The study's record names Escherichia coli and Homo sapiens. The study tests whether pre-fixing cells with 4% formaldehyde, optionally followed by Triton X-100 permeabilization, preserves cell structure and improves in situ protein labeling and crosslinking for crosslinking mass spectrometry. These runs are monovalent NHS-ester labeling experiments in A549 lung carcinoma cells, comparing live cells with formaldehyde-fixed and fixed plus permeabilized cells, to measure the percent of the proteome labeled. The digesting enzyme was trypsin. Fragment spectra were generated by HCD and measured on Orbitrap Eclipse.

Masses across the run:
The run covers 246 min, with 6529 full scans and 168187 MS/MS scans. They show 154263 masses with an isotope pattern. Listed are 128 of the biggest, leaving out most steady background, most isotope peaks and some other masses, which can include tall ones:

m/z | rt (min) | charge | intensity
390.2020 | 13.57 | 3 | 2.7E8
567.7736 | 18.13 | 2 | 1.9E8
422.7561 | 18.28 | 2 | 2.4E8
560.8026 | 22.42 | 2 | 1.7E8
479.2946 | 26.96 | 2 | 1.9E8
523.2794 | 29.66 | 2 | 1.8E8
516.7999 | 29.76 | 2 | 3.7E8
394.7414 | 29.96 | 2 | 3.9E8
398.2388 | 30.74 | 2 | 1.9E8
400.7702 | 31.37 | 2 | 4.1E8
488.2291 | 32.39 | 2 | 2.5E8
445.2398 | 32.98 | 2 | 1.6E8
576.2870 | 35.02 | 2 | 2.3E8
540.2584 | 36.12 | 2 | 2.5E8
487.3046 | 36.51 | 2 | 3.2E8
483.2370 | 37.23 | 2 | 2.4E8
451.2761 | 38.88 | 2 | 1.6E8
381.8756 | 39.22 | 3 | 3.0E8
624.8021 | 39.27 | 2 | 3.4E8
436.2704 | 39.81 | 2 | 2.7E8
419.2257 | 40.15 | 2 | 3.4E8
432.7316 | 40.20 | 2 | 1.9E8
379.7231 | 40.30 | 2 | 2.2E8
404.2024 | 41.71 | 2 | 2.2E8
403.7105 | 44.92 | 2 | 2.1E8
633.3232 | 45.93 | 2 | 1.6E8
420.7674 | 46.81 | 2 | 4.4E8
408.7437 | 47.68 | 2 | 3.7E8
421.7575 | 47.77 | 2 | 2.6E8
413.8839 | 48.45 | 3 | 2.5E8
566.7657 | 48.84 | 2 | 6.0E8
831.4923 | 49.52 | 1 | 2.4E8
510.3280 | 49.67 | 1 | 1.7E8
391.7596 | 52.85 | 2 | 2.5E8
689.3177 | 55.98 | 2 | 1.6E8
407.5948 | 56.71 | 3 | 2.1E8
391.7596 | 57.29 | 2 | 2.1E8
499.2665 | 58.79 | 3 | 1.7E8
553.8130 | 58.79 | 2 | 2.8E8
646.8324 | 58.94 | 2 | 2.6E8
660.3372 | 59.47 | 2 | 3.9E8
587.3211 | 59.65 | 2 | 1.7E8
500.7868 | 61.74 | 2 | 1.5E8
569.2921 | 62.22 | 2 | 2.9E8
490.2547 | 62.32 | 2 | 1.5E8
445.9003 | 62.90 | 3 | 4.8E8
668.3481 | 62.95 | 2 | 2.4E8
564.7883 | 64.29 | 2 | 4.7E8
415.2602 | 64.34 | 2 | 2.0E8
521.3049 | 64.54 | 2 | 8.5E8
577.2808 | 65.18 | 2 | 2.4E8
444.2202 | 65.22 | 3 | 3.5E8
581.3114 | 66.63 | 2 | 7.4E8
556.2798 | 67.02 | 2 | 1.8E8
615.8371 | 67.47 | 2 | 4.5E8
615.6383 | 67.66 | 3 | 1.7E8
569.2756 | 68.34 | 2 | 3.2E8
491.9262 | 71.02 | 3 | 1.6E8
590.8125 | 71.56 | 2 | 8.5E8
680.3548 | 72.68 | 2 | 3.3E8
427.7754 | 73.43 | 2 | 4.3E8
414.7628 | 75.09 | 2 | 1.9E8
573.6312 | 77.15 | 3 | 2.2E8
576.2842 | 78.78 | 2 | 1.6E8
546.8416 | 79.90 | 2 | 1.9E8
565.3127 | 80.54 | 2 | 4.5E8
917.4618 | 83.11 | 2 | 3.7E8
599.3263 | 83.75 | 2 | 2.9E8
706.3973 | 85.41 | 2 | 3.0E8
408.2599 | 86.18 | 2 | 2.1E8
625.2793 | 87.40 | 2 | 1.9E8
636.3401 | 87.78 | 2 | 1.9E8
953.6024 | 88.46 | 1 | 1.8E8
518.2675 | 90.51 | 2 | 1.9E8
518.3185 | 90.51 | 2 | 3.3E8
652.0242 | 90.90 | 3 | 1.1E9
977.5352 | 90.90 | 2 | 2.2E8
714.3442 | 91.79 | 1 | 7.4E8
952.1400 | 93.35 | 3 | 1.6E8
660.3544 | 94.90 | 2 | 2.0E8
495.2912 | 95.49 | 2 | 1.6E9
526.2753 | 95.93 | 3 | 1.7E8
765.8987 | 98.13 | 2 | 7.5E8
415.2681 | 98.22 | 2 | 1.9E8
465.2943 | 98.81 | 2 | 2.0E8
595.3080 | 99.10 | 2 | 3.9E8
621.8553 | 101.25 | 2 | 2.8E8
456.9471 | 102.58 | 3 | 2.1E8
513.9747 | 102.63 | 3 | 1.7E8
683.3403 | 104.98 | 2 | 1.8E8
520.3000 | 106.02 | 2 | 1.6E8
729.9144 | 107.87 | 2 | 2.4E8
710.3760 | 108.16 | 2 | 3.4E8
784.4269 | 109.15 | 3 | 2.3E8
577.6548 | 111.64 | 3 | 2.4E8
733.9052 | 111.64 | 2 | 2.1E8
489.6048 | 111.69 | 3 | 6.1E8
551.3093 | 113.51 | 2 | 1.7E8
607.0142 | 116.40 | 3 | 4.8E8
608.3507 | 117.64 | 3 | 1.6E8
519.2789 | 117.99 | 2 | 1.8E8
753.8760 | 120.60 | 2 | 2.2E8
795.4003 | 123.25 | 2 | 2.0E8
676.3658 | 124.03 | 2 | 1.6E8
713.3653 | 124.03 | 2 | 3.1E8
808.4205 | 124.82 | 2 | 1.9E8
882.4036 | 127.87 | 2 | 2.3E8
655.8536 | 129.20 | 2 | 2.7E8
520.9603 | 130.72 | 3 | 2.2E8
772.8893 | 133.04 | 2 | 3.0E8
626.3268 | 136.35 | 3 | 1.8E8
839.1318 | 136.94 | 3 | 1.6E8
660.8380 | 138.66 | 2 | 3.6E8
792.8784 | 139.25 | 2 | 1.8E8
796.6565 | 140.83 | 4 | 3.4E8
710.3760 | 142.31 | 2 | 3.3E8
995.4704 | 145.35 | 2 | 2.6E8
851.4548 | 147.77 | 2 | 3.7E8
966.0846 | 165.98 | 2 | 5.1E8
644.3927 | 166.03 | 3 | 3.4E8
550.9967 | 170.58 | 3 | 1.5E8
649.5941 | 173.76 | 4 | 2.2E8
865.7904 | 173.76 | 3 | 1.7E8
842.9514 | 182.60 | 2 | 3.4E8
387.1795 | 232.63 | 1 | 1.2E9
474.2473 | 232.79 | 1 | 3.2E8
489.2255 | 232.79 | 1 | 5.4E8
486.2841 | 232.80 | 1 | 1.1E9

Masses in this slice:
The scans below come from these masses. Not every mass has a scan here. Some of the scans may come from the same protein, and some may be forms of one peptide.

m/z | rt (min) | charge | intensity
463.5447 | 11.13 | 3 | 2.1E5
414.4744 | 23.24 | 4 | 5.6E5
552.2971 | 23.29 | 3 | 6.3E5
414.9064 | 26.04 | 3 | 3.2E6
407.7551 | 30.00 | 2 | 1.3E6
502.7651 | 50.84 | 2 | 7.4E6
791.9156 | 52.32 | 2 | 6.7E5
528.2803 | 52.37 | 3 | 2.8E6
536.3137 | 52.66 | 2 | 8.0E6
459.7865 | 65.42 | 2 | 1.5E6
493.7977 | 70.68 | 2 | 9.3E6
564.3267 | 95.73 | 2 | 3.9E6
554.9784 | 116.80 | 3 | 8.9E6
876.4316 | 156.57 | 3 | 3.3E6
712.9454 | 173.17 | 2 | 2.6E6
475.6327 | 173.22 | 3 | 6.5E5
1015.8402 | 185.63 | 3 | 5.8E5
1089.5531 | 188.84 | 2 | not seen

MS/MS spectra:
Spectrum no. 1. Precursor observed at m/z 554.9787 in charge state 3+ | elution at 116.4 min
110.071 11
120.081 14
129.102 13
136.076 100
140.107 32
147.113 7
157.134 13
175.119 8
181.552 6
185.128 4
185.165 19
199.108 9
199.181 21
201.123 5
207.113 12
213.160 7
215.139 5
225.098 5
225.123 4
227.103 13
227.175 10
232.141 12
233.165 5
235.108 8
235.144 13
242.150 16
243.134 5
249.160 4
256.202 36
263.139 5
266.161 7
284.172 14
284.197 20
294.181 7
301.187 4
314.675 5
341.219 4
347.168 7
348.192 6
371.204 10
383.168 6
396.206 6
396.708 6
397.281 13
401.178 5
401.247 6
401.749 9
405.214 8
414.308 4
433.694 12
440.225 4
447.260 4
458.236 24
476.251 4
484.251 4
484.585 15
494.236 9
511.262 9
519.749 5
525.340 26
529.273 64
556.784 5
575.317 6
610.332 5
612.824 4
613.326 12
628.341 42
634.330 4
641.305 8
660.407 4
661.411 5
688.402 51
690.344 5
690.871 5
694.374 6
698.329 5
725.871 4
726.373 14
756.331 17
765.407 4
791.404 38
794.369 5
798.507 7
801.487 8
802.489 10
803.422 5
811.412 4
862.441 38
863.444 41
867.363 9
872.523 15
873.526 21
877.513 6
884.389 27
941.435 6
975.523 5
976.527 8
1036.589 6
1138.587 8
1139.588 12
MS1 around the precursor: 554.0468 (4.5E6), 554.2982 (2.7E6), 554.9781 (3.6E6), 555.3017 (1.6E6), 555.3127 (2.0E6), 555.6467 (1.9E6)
Proposed peptides:
- K[+56.0262]VIQYLAYVASSHK (confidence 0.55)
- [+56.0262]-KVIQYLAYVASSHK (confidence 0.35)
The fragments leave the site open.
Source protein: Myosin-9 (MYH9, P35579)
Ion assignments (best match): 110.071: immonium H, 129.102: y1-H2O+, 136.076: immonium Y, 147.113: y1+, 157.134: a1+, 185.128: int LA, 185.165: int VI-CO, 207.113: int AY-CO, 213.160: int VI, 225.098: int SH, 235.108: int AY, 235.144: int YV-CO, 242.150: int IQ, 256.202: a2+, 263.139: int YV, 266.161: y2-H2O+, 284.172: y2+, 284.197: b2+, 314.675: y6++, 341.219: int VIQ, 348.192: int YLA, 371.204: y3+, 383.168: int ASSH, 396.206: y7++, 397.281: b3+, 401.247: b6++, 405.214: int IQY, 440.225: y4-H2O+, 447.260: int LAYV, 458.236: y4+, 476.251: int QYLA, 511.262: y5-H2O+, 525.340: b4+, 529.273: y5+, 610.332: y6-H2O+, 628.341: y6+, 660.407: a5+, 688.402: b5+, 791.404: y7+, 801.487: b6+, 862.441: y8+, 863.444: y8+ M+1, 872.523: b7+, 975.523: y9+, 1138.587: y10+

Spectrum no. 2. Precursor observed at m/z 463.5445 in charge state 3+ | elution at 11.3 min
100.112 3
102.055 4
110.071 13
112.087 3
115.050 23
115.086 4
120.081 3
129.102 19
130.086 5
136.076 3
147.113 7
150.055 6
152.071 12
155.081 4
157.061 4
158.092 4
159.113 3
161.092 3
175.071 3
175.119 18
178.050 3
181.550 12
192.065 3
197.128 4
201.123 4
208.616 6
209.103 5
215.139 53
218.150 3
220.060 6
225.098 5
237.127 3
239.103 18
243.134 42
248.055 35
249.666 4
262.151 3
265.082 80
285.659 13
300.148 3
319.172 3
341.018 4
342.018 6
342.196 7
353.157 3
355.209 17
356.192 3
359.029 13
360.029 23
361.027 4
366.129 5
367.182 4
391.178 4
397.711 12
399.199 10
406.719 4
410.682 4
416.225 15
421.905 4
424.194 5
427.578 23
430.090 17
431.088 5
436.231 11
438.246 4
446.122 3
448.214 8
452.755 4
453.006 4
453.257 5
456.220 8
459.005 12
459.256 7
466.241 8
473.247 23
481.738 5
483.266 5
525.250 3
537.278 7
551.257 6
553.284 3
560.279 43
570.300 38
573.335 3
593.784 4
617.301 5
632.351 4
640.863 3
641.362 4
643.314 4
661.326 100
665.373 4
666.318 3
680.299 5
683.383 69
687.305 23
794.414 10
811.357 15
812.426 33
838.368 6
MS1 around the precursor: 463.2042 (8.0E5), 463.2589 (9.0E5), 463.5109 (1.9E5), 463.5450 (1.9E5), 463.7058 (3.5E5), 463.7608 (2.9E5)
Proposed peptides:
- SDSHGPKEDGGFR (confidence 0.90)
Source protein: Cytoskeleton-associated protein 4 (CKAP4, Q07065)
Ion assignments: 102.055: immonium E, 110.071: immonium H, 112.087: immonium R-NH3, 120.081: immonium F, 158.092: y1-NH3+, 175.071: a2+, 175.119: y1+, 367.182: y10+++, 410.682: b8-H2O++, 436.231: y4+, 481.738: y9++, 551.257: y5+, 593.784: y11++, 680.299: y6+, 838.368: b8+
Probable second peptide in the scan: IEISQHAK [z=2] - 147.113: y1+, 218.150: y2+, 243.134: b2+, 355.209: y3+, 483.266: y4+, 570.300: y5+, 683.383: y6+, 812.426: y7+

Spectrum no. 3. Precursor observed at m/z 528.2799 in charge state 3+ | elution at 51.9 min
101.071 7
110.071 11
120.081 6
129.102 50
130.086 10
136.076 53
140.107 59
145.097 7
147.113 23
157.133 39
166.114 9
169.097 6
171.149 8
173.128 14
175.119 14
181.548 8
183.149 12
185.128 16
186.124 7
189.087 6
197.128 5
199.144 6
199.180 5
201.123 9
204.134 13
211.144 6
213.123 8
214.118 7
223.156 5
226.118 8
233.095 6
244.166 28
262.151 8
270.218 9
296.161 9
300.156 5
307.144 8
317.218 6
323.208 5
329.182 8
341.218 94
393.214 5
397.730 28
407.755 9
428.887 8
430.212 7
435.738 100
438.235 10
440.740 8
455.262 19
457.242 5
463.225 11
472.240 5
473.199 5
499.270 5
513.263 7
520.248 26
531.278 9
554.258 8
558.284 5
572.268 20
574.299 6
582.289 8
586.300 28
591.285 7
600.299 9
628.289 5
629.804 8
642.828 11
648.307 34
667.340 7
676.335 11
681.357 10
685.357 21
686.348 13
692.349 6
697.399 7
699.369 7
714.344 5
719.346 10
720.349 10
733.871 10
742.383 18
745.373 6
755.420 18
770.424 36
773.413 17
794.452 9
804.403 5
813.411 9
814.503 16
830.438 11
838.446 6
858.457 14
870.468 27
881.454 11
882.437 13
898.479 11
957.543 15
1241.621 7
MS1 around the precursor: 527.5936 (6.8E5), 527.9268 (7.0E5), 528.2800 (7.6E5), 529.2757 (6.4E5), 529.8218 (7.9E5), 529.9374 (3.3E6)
Proposed peptides:
- VNKDDIQK[+56.0262]MNPPK (confidence 0.90)
Source protein: Myosin-9 (MYH9, P35579) (or a close relative)
Ion assignments: 101.071: immonium Q, 129.102: y1-H2O+, 130.086: y1-NH3+, 147.113: y1+, 186.124: a2+, 214.118: b2+, 244.166: y2+, 323.208: y3-H2O+, 341.218: y3+, 430.212: int K[+56.0262]MN, 438.235: y4-NH3+, 455.262: y4+, 457.242: b4+, 472.240: int KDDI, 473.199: int NKDD, 499.270: b8++, 554.258: b5-H2O+, 572.268: b5+, 586.300: y5+, 667.340: b6-H2O+, 685.357: b6+, 733.871: y12-NH3++, 742.383: y12++, 770.424: y6+, 813.411: b7+, 881.454: y7-NH3+, 898.479: y7+, 1241.621: y10+

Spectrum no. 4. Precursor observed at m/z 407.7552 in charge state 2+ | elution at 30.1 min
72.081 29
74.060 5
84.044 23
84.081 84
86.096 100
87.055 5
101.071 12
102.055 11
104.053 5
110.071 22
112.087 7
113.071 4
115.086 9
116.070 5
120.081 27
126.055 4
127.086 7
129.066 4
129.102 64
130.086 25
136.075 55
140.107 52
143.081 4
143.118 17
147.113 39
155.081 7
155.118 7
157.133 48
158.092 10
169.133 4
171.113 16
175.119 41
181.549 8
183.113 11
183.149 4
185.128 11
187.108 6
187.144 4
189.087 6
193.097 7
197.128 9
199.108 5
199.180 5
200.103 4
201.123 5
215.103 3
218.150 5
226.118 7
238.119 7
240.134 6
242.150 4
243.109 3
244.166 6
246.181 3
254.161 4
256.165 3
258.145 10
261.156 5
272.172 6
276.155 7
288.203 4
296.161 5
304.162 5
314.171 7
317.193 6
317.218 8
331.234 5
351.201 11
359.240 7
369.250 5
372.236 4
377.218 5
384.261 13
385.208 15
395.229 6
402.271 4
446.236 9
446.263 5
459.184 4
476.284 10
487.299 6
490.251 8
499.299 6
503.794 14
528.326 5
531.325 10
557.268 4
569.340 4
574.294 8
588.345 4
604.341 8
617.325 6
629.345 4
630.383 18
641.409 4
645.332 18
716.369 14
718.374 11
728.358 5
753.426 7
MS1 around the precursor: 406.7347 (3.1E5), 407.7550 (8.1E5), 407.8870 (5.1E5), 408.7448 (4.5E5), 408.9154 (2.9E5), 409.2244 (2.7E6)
Proposed peptides:
- ALK[+56.0262]EAVK (confidence 0.60)
- ALEALVAK (confidence 0.10)
The evidence is split between these peptides.
Source protein: Cytoskeleton-associated protein 4 (CKAP4, Q07065) (or a close relative), if the peptide is right
Ion assignments (best match): 72.081: immonium V, 84.044: immonium E-H2O, 84.081: immonium K-NH3, 86.096: immonium L/I, 102.055: immonium E, 129.102: y1-H2O+, 130.086: y1-NH3+, 147.113: y1+, 157.133: a2+, 185.128: b2+, 246.181: y2+, 317.218: y3+, 369.250: b3+, 372.236: y6++, 385.208: int K[+56.0262]EA, 446.263: y4+, 630.383: y5+

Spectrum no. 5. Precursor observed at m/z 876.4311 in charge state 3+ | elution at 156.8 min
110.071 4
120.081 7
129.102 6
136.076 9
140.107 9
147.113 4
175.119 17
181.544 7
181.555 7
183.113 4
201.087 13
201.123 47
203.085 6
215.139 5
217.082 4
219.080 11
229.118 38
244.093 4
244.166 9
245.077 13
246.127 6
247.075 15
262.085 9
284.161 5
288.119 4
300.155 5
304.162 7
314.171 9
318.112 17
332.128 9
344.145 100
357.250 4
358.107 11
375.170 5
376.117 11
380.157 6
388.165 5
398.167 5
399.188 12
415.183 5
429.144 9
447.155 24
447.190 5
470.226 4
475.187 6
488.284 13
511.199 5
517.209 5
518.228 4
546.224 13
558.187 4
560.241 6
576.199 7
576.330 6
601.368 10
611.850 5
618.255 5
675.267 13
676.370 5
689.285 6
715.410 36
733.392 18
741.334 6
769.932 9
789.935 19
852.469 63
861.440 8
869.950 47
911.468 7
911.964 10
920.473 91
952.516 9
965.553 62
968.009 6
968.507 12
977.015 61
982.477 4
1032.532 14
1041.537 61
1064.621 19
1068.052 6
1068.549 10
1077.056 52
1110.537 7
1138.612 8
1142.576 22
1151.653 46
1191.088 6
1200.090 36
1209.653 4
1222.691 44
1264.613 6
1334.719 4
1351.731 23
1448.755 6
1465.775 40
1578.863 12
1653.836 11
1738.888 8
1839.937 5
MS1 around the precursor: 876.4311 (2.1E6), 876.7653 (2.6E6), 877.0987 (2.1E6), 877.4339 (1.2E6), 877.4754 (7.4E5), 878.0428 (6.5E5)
Proposed peptides:
- VEDMAELTC[+57.0215]LNEASVLHNLK[+56.0262]ER (confidence 0.90)
Source protein: Myosin-9 (MYH9, P35579)
Ion assignments: 110.071: immonium H, 175.119: y1+, 201.087: int AE, 201.123: a2+, 203.085: int MA, 215.139: int LT, 217.082: int ED-CO, 219.080: int DM-CO, 229.118: b2+, 244.093: int NE, 245.077: int ED, 247.075: int DM, 262.085: int TC[+57.0215], 288.119: int EAS, 304.162: y2+, 314.171: int K[+56.0262]E, 318.112: int DMA, 332.128: int MAE, 344.145: b3+, 358.107: int EDM-H2O, 375.170: int LTC[+57.0215], 376.117: int EDM, 388.165: int C[+57.0215]LN, 447.155: int EDMA, 447.190: a4+, 475.187: b4+, 488.284: y3+, 517.209: int C[+57.0215]LNE, 518.228: a5+, 546.224: b5+, 576.330: y9++, 601.368: y4+, 611.850: y10++, 675.267: b6+, 676.370: y11++, 715.410: y5+, 733.392: y12++, 789.935: y13++, 852.469: y6+, 861.440: y14-NH3++, 869.950: y14++, 911.468: y15-H2O++, 911.964: y15-NH3++, 920.473: y15++, 965.553: y7+, 968.009: y16-H2O++, 968.507: y16-NH3++, 977.015: y16++, 1032.532: y17-H2O++, 1041.537: y17++, 1064.621: y8+, 1068.052: y18-H2O++, 1068.549: y18-NH3++, 1077.056: y18++, 1142.576: y19++, 1151.653: y9+, 1191.088: y20-H2O++, 1200.090: y20++, 1222.691: y10+, 1264.613: y21++, 1334.719: y11-NH3+, 1351.731: y11+, 1448.755: y12-NH3+, 1465.775: y12+, 1578.863: y13+, 1738.888: y14+, 1839.937: y15+

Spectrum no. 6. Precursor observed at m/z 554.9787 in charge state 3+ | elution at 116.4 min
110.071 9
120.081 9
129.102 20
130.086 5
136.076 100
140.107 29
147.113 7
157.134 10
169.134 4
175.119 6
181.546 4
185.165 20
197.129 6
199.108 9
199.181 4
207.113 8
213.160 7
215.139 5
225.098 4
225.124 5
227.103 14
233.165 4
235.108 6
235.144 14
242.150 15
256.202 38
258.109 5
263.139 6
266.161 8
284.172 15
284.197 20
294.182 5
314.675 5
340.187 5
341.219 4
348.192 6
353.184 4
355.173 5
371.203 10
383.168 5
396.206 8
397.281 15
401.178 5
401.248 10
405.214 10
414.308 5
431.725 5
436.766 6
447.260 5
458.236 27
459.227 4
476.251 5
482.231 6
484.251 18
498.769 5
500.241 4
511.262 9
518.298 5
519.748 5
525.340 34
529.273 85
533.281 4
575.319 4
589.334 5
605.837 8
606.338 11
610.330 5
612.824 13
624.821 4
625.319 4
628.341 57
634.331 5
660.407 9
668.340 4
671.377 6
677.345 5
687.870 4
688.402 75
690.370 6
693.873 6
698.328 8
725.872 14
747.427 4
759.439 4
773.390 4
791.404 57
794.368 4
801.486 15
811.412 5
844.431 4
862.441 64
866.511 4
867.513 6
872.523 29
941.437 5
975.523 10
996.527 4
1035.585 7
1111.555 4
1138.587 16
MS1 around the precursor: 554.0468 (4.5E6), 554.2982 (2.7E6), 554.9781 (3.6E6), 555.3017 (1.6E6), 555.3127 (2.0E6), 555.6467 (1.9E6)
Proposed peptides:
- [+56.0262]-KVIQYLAYVASSHK (confidence 0.50)
- K[+56.0262]VIQYLAYVASSHK (confidence 0.20)
The fragments leave the site open.
Source protein: Myosin-9 (MYH9, P35579), if the peptide is right
Ion assignments (best match): 110.071: immonium H, 129.102: y1-H2O+, 130.086: y1-NH3+, 136.076: immonium Y, 147.113: y1+, 157.134: a1+, 185.165: int VI-CO, 207.113: int AY-CO, 213.160: int VI, 225.098: int SH, 235.108: int AY, 235.144: int YV-CO, 242.150: int IQ, 256.202: a2+, 263.139: int YV, 266.161: y2-H2O+, 284.172: y2+, 284.197: b2+, 314.675: y6++, 341.219: int VIQ, 348.192: int YLA, 371.203: y3+, 383.168: int ASSH, 396.206: y7++, 397.281: b3+, 401.248: b6++, 405.214: int IQY, 431.725: y8++, 436.766: b7++, 447.260: int LAYV, 458.236: y4+, 476.251: int QYLA, 511.262: y5-H2O+, 518.298: b8++, 525.340: b4+, 529.273: y5+, 610.330: y6-H2O+, 624.821: y11-H2O++, 625.319: y11-NH3++, 628.341: y6+, 660.407: a5+, 671.377: b5-NH3+, 688.402: b5+, 773.390: y7-H2O+, 791.404: y7+, 801.486: b6+, 844.431: y8-H2O+, 862.441: y8+, 872.523: b7+, 975.523: y9+, 1035.585: b8+, 1138.587: y10+

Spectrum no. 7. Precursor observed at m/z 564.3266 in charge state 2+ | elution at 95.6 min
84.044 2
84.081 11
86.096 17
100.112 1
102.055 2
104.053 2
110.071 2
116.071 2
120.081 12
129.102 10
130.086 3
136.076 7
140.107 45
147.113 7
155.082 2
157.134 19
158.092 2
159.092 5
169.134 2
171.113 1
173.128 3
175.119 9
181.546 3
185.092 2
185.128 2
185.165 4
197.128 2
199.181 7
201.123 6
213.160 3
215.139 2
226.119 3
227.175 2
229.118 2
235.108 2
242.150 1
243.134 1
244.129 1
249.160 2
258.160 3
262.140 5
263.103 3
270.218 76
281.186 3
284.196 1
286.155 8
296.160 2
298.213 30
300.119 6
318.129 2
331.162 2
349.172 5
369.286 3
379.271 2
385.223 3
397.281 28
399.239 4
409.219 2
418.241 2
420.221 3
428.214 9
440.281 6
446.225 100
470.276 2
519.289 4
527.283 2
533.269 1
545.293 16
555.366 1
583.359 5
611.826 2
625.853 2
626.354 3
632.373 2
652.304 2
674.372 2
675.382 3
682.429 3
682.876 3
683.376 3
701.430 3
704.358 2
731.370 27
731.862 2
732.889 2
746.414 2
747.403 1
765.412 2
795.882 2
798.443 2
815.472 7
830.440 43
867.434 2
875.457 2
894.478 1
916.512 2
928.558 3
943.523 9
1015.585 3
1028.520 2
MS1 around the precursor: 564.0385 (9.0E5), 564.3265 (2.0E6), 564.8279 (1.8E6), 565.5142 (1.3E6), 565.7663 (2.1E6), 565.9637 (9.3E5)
Proposed peptides:
- K[+56.0262]LVWVPSDK (confidence 0.90)
Source protein: Myosin-9 (MYH9, P35579)
Ion assignments: 84.081: immonium K-NH3, 86.096: immonium L/I, 129.102: y1-H2O+, 130.086: y1-NH3+, 147.113: y1+, 157.134: a1+, 159.092: immonium W, 169.134: int VP-CO, 185.092: int PS, 185.165: int LV-CO, 197.128: int VP, 213.160: int LV, 244.129: y2-H2O+, 258.160: int VW-CO, 262.140: y2+, 270.218: a2+, 281.186: b2-NH3+, 286.155: int VW, 298.213: b2+, 300.119: int PSD, 331.162: y3-H2O+, 349.172: y3+, 369.286: a3+, 379.271: b3-H2O+, 385.223: int VWV, 397.281: b3+, 399.239: int LVW, 428.214: y4-H2O+, 446.225: y4+, 527.283: y5-H2O+, 545.293: y5+, 555.366: a4+, 583.359: b4+, 682.429: b5+, 731.370: y6+, 830.440: y7+, 943.523: y8+

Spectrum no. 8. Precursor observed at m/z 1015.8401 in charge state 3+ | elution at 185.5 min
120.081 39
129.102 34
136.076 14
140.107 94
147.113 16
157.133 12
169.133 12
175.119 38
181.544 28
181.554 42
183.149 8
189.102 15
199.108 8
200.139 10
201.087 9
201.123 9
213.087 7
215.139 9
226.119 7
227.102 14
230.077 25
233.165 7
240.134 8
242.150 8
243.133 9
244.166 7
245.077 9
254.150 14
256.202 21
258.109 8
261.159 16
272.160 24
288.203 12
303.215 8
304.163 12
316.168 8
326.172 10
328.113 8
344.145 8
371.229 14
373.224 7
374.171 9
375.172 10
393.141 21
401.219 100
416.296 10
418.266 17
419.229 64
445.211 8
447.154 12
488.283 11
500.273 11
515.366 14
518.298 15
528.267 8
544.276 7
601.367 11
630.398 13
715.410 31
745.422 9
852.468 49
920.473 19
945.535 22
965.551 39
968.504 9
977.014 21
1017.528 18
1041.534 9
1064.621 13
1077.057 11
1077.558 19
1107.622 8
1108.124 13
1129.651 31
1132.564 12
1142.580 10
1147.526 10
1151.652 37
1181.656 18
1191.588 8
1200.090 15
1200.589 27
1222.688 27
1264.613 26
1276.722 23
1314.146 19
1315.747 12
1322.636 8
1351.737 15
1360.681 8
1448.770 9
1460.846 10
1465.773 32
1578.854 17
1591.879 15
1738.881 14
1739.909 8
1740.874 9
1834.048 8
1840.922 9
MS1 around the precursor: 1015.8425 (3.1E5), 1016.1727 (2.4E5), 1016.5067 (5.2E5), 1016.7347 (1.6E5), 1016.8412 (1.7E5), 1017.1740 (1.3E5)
Relative to scan 5, the neutral mass is about 418.23 Da heavier. The peaks in common include that scan's y14+, y15++, y16++, y17++, y18++, y19++, y20++ and y21++.
Proposed peptides:
- FSK[+56.0262]VEDMAELTC[+57.0215]LNEASVLHNLK[+56.0262]ER (confidence 0.90)
Source protein: Myosin-9 (MYH9, P35579)
Ion assignments: 120.081: immonium F, 175.119: y1+, 201.087: int AE, 215.139: int LT, 243.133: int EL, 244.166: int SK[+56.0262]-CO, 245.077: int ED, 254.150: int SK[+56.0262]-H2O, 272.160: int SK[+56.0262], 304.163: y2+, 344.145: int VED, 371.229: int SK[+56.0262]V, 375.172: int LTC[+57.0215], 401.219: b3-H2O+, 419.229: b3+, 445.211: int MAEL, 447.154: int EDMA, 488.283: y3+, 500.273: int SK[+56.0262]VE, 518.298: b4+, 528.267: int K[+56.0262]VED, 601.367: y4+, 715.410: y5+, 852.468: y6+, 920.473: y15++, 965.551: y7+, 968.504: y16-NH3++, 977.014: y16++, 1041.534: y17++, 1064.621: y8+, 1077.057: y18++, 1077.558: y18++ M+1, 1142.580: y19++, 1151.652: y9+, 1200.090: y20++, 1200.589: y20++ M+1, 1222.688: y10+, 1264.613: y21++, 1314.146: y22++, 1351.737: y11+, 1465.773: y12+, 1578.854: y13+, 1738.881: y14+

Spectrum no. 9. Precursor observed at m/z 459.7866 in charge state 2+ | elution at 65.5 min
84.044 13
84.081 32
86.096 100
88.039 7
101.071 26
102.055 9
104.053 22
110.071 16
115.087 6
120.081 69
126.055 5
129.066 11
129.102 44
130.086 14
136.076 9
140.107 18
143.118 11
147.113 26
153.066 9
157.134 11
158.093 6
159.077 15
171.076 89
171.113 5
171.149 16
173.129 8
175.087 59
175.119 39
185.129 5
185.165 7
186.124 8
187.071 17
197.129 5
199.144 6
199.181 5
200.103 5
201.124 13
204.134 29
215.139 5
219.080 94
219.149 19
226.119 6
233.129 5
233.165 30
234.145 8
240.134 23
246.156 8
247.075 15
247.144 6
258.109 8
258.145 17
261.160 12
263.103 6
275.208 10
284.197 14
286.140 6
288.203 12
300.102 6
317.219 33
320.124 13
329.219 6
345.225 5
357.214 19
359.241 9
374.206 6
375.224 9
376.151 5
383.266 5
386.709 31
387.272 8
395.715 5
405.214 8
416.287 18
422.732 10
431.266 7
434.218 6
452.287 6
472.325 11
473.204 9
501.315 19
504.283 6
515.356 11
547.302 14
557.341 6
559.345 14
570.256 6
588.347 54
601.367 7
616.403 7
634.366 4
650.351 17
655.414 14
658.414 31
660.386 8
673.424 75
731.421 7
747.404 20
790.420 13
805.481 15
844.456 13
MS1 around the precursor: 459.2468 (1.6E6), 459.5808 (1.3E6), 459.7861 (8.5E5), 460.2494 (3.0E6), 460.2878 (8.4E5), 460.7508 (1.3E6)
Proposed peptides:
- LFVK[+56.0262]VEK (confidence 0.75)
Source protein: Cytoskeleton-associated protein 4 (CKAP4, Q07065), if the peptide is right
Ion assignments: 84.044: immonium E-H2O, 84.081: immonium K-NH3, 86.096: immonium L/I, 102.055: immonium E, 120.081: immonium F, 129.102: y1-H2O+, 130.086: y1-NH3+, 147.113: y1+, 233.165: a2+, 258.145: y2-H2O+, 261.160: b2+, 357.214: y3-H2O+, 375.224: y3+, 383.266: int VK[+56.0262]V, 431.266: int FVK[+56.0262], 559.345: y4+, 658.414: y5+, 805.481: y6+

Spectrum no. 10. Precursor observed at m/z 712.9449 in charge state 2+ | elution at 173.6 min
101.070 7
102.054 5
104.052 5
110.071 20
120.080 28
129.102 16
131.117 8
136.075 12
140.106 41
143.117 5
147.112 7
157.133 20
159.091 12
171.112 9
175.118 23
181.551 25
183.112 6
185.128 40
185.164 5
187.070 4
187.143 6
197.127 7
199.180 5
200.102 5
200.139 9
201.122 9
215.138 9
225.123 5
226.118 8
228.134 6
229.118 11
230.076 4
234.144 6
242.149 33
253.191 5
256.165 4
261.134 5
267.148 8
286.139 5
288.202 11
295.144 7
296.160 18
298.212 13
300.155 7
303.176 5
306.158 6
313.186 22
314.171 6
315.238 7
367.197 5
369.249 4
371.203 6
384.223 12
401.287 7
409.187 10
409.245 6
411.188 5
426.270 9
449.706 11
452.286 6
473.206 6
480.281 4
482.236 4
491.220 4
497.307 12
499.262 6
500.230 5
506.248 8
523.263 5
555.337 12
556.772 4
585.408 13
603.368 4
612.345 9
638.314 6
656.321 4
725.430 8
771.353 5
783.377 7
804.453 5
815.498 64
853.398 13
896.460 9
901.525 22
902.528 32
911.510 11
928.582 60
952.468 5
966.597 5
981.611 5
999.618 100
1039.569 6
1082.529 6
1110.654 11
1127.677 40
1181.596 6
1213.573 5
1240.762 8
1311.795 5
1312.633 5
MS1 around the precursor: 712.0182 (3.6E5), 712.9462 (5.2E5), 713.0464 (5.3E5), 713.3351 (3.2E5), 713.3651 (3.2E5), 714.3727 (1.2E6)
Proposed peptides:
- LALQALTEK[+56.0262]LLR (confidence 0.90)
Source protein: Cytoskeleton-associated protein 4 (CKAP4, Q07065)
Ion assignments: 101.070: immonium Q, 102.054: immonium E, 157.133: a2+, 175.118: y1+, 185.128: b2+, 288.202: y2+, 298.212: b3+, 313.186: int ALQ, 384.223: int ALQA, 401.287: y3+, 409.245: b4-NH3+, 426.270: b4+, 480.281: b5-NH3+, 497.307: b5+, 555.337: y9-H2O++, 585.408: y4+, 815.498: y6+, 928.582: y7+, 981.611: y8-H2O+, 999.618: y8+, 1110.654: y9-NH3+, 1127.677: y9+, 1240.762: y10+, 1311.795: y11+

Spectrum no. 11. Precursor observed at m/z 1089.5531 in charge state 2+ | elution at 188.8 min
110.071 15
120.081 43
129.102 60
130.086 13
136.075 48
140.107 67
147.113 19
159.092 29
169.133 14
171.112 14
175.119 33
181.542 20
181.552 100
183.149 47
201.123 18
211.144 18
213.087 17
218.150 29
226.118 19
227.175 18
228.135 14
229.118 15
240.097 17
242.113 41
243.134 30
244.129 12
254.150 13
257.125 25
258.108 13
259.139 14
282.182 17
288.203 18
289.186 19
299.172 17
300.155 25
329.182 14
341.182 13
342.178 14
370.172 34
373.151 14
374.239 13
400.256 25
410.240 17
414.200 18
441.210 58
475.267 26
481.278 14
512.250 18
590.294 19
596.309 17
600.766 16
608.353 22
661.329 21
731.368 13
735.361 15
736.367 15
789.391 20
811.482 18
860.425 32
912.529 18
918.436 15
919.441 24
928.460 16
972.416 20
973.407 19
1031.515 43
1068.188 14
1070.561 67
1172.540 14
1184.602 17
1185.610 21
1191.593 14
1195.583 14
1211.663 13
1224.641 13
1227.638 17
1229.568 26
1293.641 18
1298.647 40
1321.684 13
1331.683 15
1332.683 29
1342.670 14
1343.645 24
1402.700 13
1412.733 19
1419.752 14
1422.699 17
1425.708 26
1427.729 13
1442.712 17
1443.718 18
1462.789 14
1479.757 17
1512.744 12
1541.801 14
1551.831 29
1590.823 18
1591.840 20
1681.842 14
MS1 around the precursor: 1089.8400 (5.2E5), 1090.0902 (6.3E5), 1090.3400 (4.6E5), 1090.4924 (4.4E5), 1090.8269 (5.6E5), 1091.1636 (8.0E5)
Proposed peptides:
- YVDKNFINNPLAQADWAAK (confidence 0.99)
Source protein: Myosin-9 (MYH9, P35579)
Ion assignments: 120.081: immonium F, 129.102: y1-H2O+, 130.086: y1-NH3+, 136.075: immonium Y, 147.113: y1+, 159.092: immonium W, 201.123: y2-NH3+, 218.150: y2+, 282.182: int PLA, 289.186: y3+, 342.178: int INN, 373.151: int ADW, 410.240: int PLAQ, 475.267: y4+, 481.278: int PLAQA, 590.294: y5+, 661.329: y6+, 789.391: y7+, 860.425: y8+, 1070.561: y10+, 1184.602: y11+, 1185.610: y11+ M+1, 1298.647: y12+

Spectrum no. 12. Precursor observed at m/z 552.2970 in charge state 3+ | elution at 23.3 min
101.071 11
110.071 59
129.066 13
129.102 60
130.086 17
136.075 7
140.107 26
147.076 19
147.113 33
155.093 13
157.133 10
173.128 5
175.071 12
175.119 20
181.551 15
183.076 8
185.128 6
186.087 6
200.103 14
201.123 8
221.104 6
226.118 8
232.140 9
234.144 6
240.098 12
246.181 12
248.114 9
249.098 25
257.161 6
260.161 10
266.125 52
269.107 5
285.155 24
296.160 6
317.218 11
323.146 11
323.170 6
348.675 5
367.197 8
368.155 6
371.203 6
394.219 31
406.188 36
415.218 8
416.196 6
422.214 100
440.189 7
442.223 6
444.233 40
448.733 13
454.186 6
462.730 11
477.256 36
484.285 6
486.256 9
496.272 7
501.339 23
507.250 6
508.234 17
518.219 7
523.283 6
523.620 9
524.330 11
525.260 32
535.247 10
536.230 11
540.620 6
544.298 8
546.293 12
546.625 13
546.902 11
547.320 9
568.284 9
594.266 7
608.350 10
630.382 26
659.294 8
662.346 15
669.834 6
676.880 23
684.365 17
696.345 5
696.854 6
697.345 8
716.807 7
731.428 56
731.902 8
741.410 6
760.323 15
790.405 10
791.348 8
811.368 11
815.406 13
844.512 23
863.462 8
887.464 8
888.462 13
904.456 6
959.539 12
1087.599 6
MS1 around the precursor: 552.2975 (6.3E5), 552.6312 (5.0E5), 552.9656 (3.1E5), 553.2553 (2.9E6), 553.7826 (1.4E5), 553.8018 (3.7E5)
Proposed peptides:
- SSQHKQDLTEK[+56.0262]AVK (confidence 0.90)
Source protein: Cytoskeleton-associated protein 4 (CKAP4, Q07065)
Ion assignments: 101.071: immonium Q, 110.071: immonium H, 129.102: y1-H2O+, 130.086: y1-NH3+, 147.076: a2+, 147.113: y1+, 175.071: b2+, 246.181: y2+, 317.218: y3+, 348.675: b6++, 394.219: int QHK, 406.188: b7++, 415.218: int TEK[+56.0262], 440.189: b4+, 462.730: b8++, 486.256: int TEK[+56.0262]A, 501.339: y4+, 523.283: y13+++, 523.620: y13+++ M+1, 544.298: y9++, 546.293: p-H2O+++, 546.625: p-NH3+++, 568.284: b5+, 608.350: y10++, 630.382: y5+, 669.834: b11++, 676.880: y11++, 696.345: b6+, 731.428: y6+, 731.902: y12-H2O++, 811.368: b7+, 844.512: y7+, 959.539: y8+, 1087.599: y9+

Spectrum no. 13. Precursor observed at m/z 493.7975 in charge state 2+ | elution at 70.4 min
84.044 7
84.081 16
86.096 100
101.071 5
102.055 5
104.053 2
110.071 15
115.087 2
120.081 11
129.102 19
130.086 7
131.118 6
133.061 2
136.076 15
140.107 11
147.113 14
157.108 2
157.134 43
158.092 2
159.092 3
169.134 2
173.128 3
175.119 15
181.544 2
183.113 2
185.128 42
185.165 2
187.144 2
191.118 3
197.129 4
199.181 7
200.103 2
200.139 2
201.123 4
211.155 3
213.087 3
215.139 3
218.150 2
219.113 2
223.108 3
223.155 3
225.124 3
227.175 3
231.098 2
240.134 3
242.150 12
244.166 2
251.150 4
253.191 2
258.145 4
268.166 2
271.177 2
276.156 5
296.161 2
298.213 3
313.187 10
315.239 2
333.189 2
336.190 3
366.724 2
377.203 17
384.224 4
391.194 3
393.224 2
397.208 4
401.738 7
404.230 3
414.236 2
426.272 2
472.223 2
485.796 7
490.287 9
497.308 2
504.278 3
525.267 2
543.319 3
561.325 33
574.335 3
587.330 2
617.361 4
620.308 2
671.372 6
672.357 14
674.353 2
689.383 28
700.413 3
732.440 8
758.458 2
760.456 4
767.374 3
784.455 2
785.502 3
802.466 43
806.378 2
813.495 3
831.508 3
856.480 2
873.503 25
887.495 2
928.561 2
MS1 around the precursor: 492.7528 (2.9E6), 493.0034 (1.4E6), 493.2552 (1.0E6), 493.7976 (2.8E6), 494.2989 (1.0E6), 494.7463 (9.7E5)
Compared with scan 10, this peptide measures about 438.29 Da lighter. Recurring here: that scan's b2+, b3+, b4+ and b5+. Moved by the same mass: scan 10's y4+ to 147.113 (y1+ here), y6+ to 377.203 (y3+ here), y7+ to 490.287 (y4+ here), y8+ to 561.325 (y5+ here), y9+ to 689.383 (y6+ here).
Proposed peptides:
- LALQALTEK (confidence 0.99)
Source protein: Cytoskeleton-associated protein 4 (CKAP4, Q07065)
Ion assignments: 84.044: immonium E-H2O, 84.081: immonium K-NH3, 86.096: immonium L/I, 101.071: immonium Q, 102.055: immonium E, 129.102: y1-H2O+, 130.086: y1-NH3+, 147.113: y1+, 157.134: a2+, 185.128: b2+, 187.144: int LT-CO, 197.129: int LT-H2O, 200.103: int QA, 213.087: int TE-H2O, 215.139: int LT, 231.098: int TE, 242.150: int LQ, 258.145: y2-H2O+, 276.156: y2+, 298.213: b3+, 313.187: int ALQ, 336.190: y6-H2O++, 377.203: y3+, 384.224: int ALQA, 393.224: y7-NH3++, 401.738: y7++, 414.236: int QALT, 426.272: b4+, 490.287: y4+, 497.308: b5+, 543.319: y5-H2O+, 561.325: y5+, 671.372: y6-H2O+, 672.357: y6-NH3+, 689.383: y6+, 784.455: y7-H2O+, 802.466: y7+, 856.480: y8-NH3+, 873.503: y8+
Probable second peptide in the scan: RVPFSLLR [z=2] - 175.119: y1+, 587.330: b5+, 700.413: b6+, 732.440: y6+, 813.495: b7+, 831.508: y7+

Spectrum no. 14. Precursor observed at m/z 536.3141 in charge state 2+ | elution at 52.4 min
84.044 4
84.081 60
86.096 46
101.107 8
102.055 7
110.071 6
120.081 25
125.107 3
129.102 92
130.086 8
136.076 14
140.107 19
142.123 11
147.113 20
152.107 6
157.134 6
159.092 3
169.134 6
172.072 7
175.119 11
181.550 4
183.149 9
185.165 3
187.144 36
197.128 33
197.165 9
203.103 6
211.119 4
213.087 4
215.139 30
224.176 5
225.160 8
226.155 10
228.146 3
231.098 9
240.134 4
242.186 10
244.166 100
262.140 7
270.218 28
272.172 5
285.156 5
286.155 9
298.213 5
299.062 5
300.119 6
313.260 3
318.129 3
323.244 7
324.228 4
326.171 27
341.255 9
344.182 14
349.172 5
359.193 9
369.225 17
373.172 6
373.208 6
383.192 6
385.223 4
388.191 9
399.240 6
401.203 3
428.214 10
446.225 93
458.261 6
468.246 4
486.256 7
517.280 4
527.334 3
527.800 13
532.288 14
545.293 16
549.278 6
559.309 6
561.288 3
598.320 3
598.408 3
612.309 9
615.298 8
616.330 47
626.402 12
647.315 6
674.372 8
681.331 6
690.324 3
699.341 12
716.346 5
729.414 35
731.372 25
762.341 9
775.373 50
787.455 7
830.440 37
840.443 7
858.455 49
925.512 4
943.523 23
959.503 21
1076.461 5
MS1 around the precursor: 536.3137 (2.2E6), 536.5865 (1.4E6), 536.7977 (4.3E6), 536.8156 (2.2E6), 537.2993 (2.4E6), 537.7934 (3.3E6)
Compared with scan 7, this peptide measures about 56.02 Da lighter. The peaks in common include scan 7's y1+, y2+, y3+, y4+, y5+, y6+, y7+ and y8+. Shifted by that mass: scan 7's b2+ to 242.186, b3+ to 341.255, b4+ to 527.334, b5+ to 626.402.
Proposed peptides:
- KLVWVPSDK (confidence 0.99)
Source protein: Myosin-9 (MYH9, P35579)
Ion assignments: 84.081: immonium K-NH3, 86.096: immonium L/I, 101.107: a1+, 129.102: y1-H2O+, 130.086: y1-NH3+, 147.113: y1+, 159.092: immonium W, 224.176: b2-H2O+, 225.160: b2-NH3+, 242.186: b2+, 262.140: y2+, 300.119: int PSD, 313.260: a3+, 323.244: b3-H2O+, 324.228: b3-NH3+, 341.255: b3+, 349.172: y3+, 385.223: int VWV, 399.240: int LVW, 428.214: y4-H2O+, 446.225: y4+, 527.334: b4+, 527.800: p-NH3++, 545.293: y5+, 598.408: a5+, 626.402: b5+, 731.372: y6+, 830.440: y7+, 925.512: b8+, 943.523: y8+
Probable second peptide in the scan: ARPATDSFDDYPPR [z=3] - 175.119: y1+, 228.146: b2+, 272.172: y2+, 369.225: y3+, 532.288: y4+, 612.309: b6+, 647.315: y5+, 699.341: b7+, 762.341: y6+, 1076.461: b10+

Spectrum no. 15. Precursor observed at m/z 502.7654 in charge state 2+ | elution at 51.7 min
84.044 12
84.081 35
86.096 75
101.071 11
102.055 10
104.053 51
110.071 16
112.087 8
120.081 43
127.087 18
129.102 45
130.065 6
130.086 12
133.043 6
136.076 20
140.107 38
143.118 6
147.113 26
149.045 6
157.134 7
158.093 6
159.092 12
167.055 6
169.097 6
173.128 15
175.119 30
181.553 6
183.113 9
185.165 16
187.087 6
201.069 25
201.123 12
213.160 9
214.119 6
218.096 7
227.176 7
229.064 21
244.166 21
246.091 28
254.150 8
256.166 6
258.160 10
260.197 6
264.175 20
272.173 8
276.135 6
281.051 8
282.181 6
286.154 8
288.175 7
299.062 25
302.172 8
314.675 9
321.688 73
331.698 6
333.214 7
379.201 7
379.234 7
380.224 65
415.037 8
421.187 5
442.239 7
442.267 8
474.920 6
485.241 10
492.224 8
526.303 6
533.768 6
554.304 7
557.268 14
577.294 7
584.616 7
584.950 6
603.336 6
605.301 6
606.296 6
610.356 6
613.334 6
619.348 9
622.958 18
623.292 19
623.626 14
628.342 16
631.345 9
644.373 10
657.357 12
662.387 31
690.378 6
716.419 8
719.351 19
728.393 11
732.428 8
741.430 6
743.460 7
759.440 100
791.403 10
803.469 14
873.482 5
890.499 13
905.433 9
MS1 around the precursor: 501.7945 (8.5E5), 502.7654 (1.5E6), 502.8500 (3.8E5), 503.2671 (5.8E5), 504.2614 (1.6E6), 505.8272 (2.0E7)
Proposed peptides:
- MNPPK[+56.0262]FSK (confidence 0.85)
Source protein: Myosin-9 (MYH9, P35579) (or a close relative)
Ion assignments: 84.081: immonium K-NH3, 104.053: immonium M, 120.081: immonium F, 129.102: y1-H2O+, 130.086: y1-NH3+, 147.113: y1+, 218.096: a2+, 229.064: b2-NH3+, 246.091: b2+, 331.698: y5++, 379.234: int PPK[+56.0262], 380.224: y6++, 526.303: int PPK[+56.0262]F, 613.334: int PPK[+56.0262]FS, 644.373: y5-H2O+, 662.387: y5+, 741.430: y6-H2O+, 759.440: y6+, 873.482: y7+

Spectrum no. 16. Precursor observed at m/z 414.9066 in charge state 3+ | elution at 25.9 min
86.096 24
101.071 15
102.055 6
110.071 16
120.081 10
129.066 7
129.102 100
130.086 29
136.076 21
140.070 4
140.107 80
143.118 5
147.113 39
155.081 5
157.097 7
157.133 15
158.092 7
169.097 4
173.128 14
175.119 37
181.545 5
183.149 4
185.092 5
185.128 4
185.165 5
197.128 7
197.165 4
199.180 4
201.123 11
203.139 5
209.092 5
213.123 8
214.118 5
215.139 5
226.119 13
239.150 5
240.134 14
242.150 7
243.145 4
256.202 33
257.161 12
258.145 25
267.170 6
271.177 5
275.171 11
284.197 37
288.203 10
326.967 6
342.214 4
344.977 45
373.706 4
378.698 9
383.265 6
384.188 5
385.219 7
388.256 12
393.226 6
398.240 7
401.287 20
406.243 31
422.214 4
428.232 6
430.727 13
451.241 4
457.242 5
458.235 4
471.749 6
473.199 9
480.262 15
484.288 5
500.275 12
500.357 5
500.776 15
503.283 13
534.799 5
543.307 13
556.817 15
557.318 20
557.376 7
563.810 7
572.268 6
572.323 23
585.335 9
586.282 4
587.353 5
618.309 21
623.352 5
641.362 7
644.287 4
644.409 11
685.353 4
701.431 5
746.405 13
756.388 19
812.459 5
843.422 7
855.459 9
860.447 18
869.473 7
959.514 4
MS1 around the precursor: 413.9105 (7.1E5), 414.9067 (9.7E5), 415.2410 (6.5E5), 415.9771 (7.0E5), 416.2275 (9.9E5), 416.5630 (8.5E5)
Proposed peptides:
- VK[+56.0262]VNKDDIQK (confidence 0.90)
Source protein: Myosin-9 (MYH9, P35579)
Ion assignments: 86.096: immonium L/I, 101.071: immonium Q, 129.102: y1-H2O+, 130.086: y1-NH3+, 147.113: y1+, 256.202: a2+, 257.161: y2-H2O+, 258.145: y2-NH3+, 267.170: b2-NH3+, 275.171: y2+, 284.197: b2+, 342.214: int VNK, 373.706: y6++, 383.265: b3+, 388.256: y3+, 398.240: int K[+56.0262]VN, 422.214: y7-NH3++, 428.232: b7++, 430.727: y7++, 457.242: int VNKD, 471.749: y8-NH3++, 473.199: int NKDD, 480.262: y8++, 503.283: y4+, 563.810: y9-NH3++, 572.323: y9++, 618.309: y5+, 746.405: y6+, 843.422: y7-NH3+, 855.459: b7+, 860.447: y7+, 959.514: y8+

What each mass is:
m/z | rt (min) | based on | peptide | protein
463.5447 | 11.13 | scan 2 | SDSHGPKEDGGFR | CKAP4
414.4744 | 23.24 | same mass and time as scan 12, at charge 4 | SSQHKQDLTEK[+56.0262]AVK | CKAP4
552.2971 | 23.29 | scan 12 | SSQHKQDLTEK[+56.0262]AVK | CKAP4
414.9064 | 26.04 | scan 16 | VK[+56.0262]VNKDDIQK | MYH9
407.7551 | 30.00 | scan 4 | ALK[+56.0262]EAVK (uncertain) | CKAP4 (or a close relative), if the peptide is right
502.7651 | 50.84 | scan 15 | MNPPK[+56.0262]FSK | MYH9 (or a close relative)
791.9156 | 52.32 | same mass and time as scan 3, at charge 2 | VNKDDIQK[+56.0262]MNPPK | MYH9 (or a close relative)
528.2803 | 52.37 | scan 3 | VNKDDIQK[+56.0262]MNPPK | MYH9 (or a close relative)
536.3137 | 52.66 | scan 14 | KLVWVPSDK | MYH9
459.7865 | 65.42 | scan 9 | LFVK[+56.0262]VEK (uncertain) | CKAP4, if the peptide is right
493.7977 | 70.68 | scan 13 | LALQALTEK | CKAP4
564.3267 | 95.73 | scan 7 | K[+56.0262]LVWVPSDK | MYH9
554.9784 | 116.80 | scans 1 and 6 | K[+56.0262]VIQYLAYVASSHK (site uncertain) | MYH9
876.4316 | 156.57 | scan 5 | VEDMAELTC[+57.0215]LNEASVLHNLK[+56.0262]ER | MYH9
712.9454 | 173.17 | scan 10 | LALQALTEK[+56.0262]LLR | CKAP4
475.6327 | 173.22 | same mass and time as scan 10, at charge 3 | LALQALTEK[+56.0262]LLR | CKAP4
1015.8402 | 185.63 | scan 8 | FSK[+56.0262]VEDMAELTC[+57.0215]LNEASVLHNLK[+56.0262]ER | MYH9
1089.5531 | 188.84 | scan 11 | YVDKNFINNPLAQADWAAK | MYH9

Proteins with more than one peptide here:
- Scans 1, 3, 5, 7, 8, 11, 14, 15 and 16: 8 peptides of Myosin-9 (MYH9, P35579). These scans cover residues 11-38, 65-104 and 186-199 of its 1960 residues. 2 of the peptides could also come from a close relative. Scan 6 may belong here too.
- Scans 2, 10, 12 and 13: 4 peptides of Cytoskeleton-associated protein 4 (CKAP4, Q07065). These scans cover residues 178-191, 347-358 and 382-394 of its 602 residues. Scans 4 and 9 may belong here too.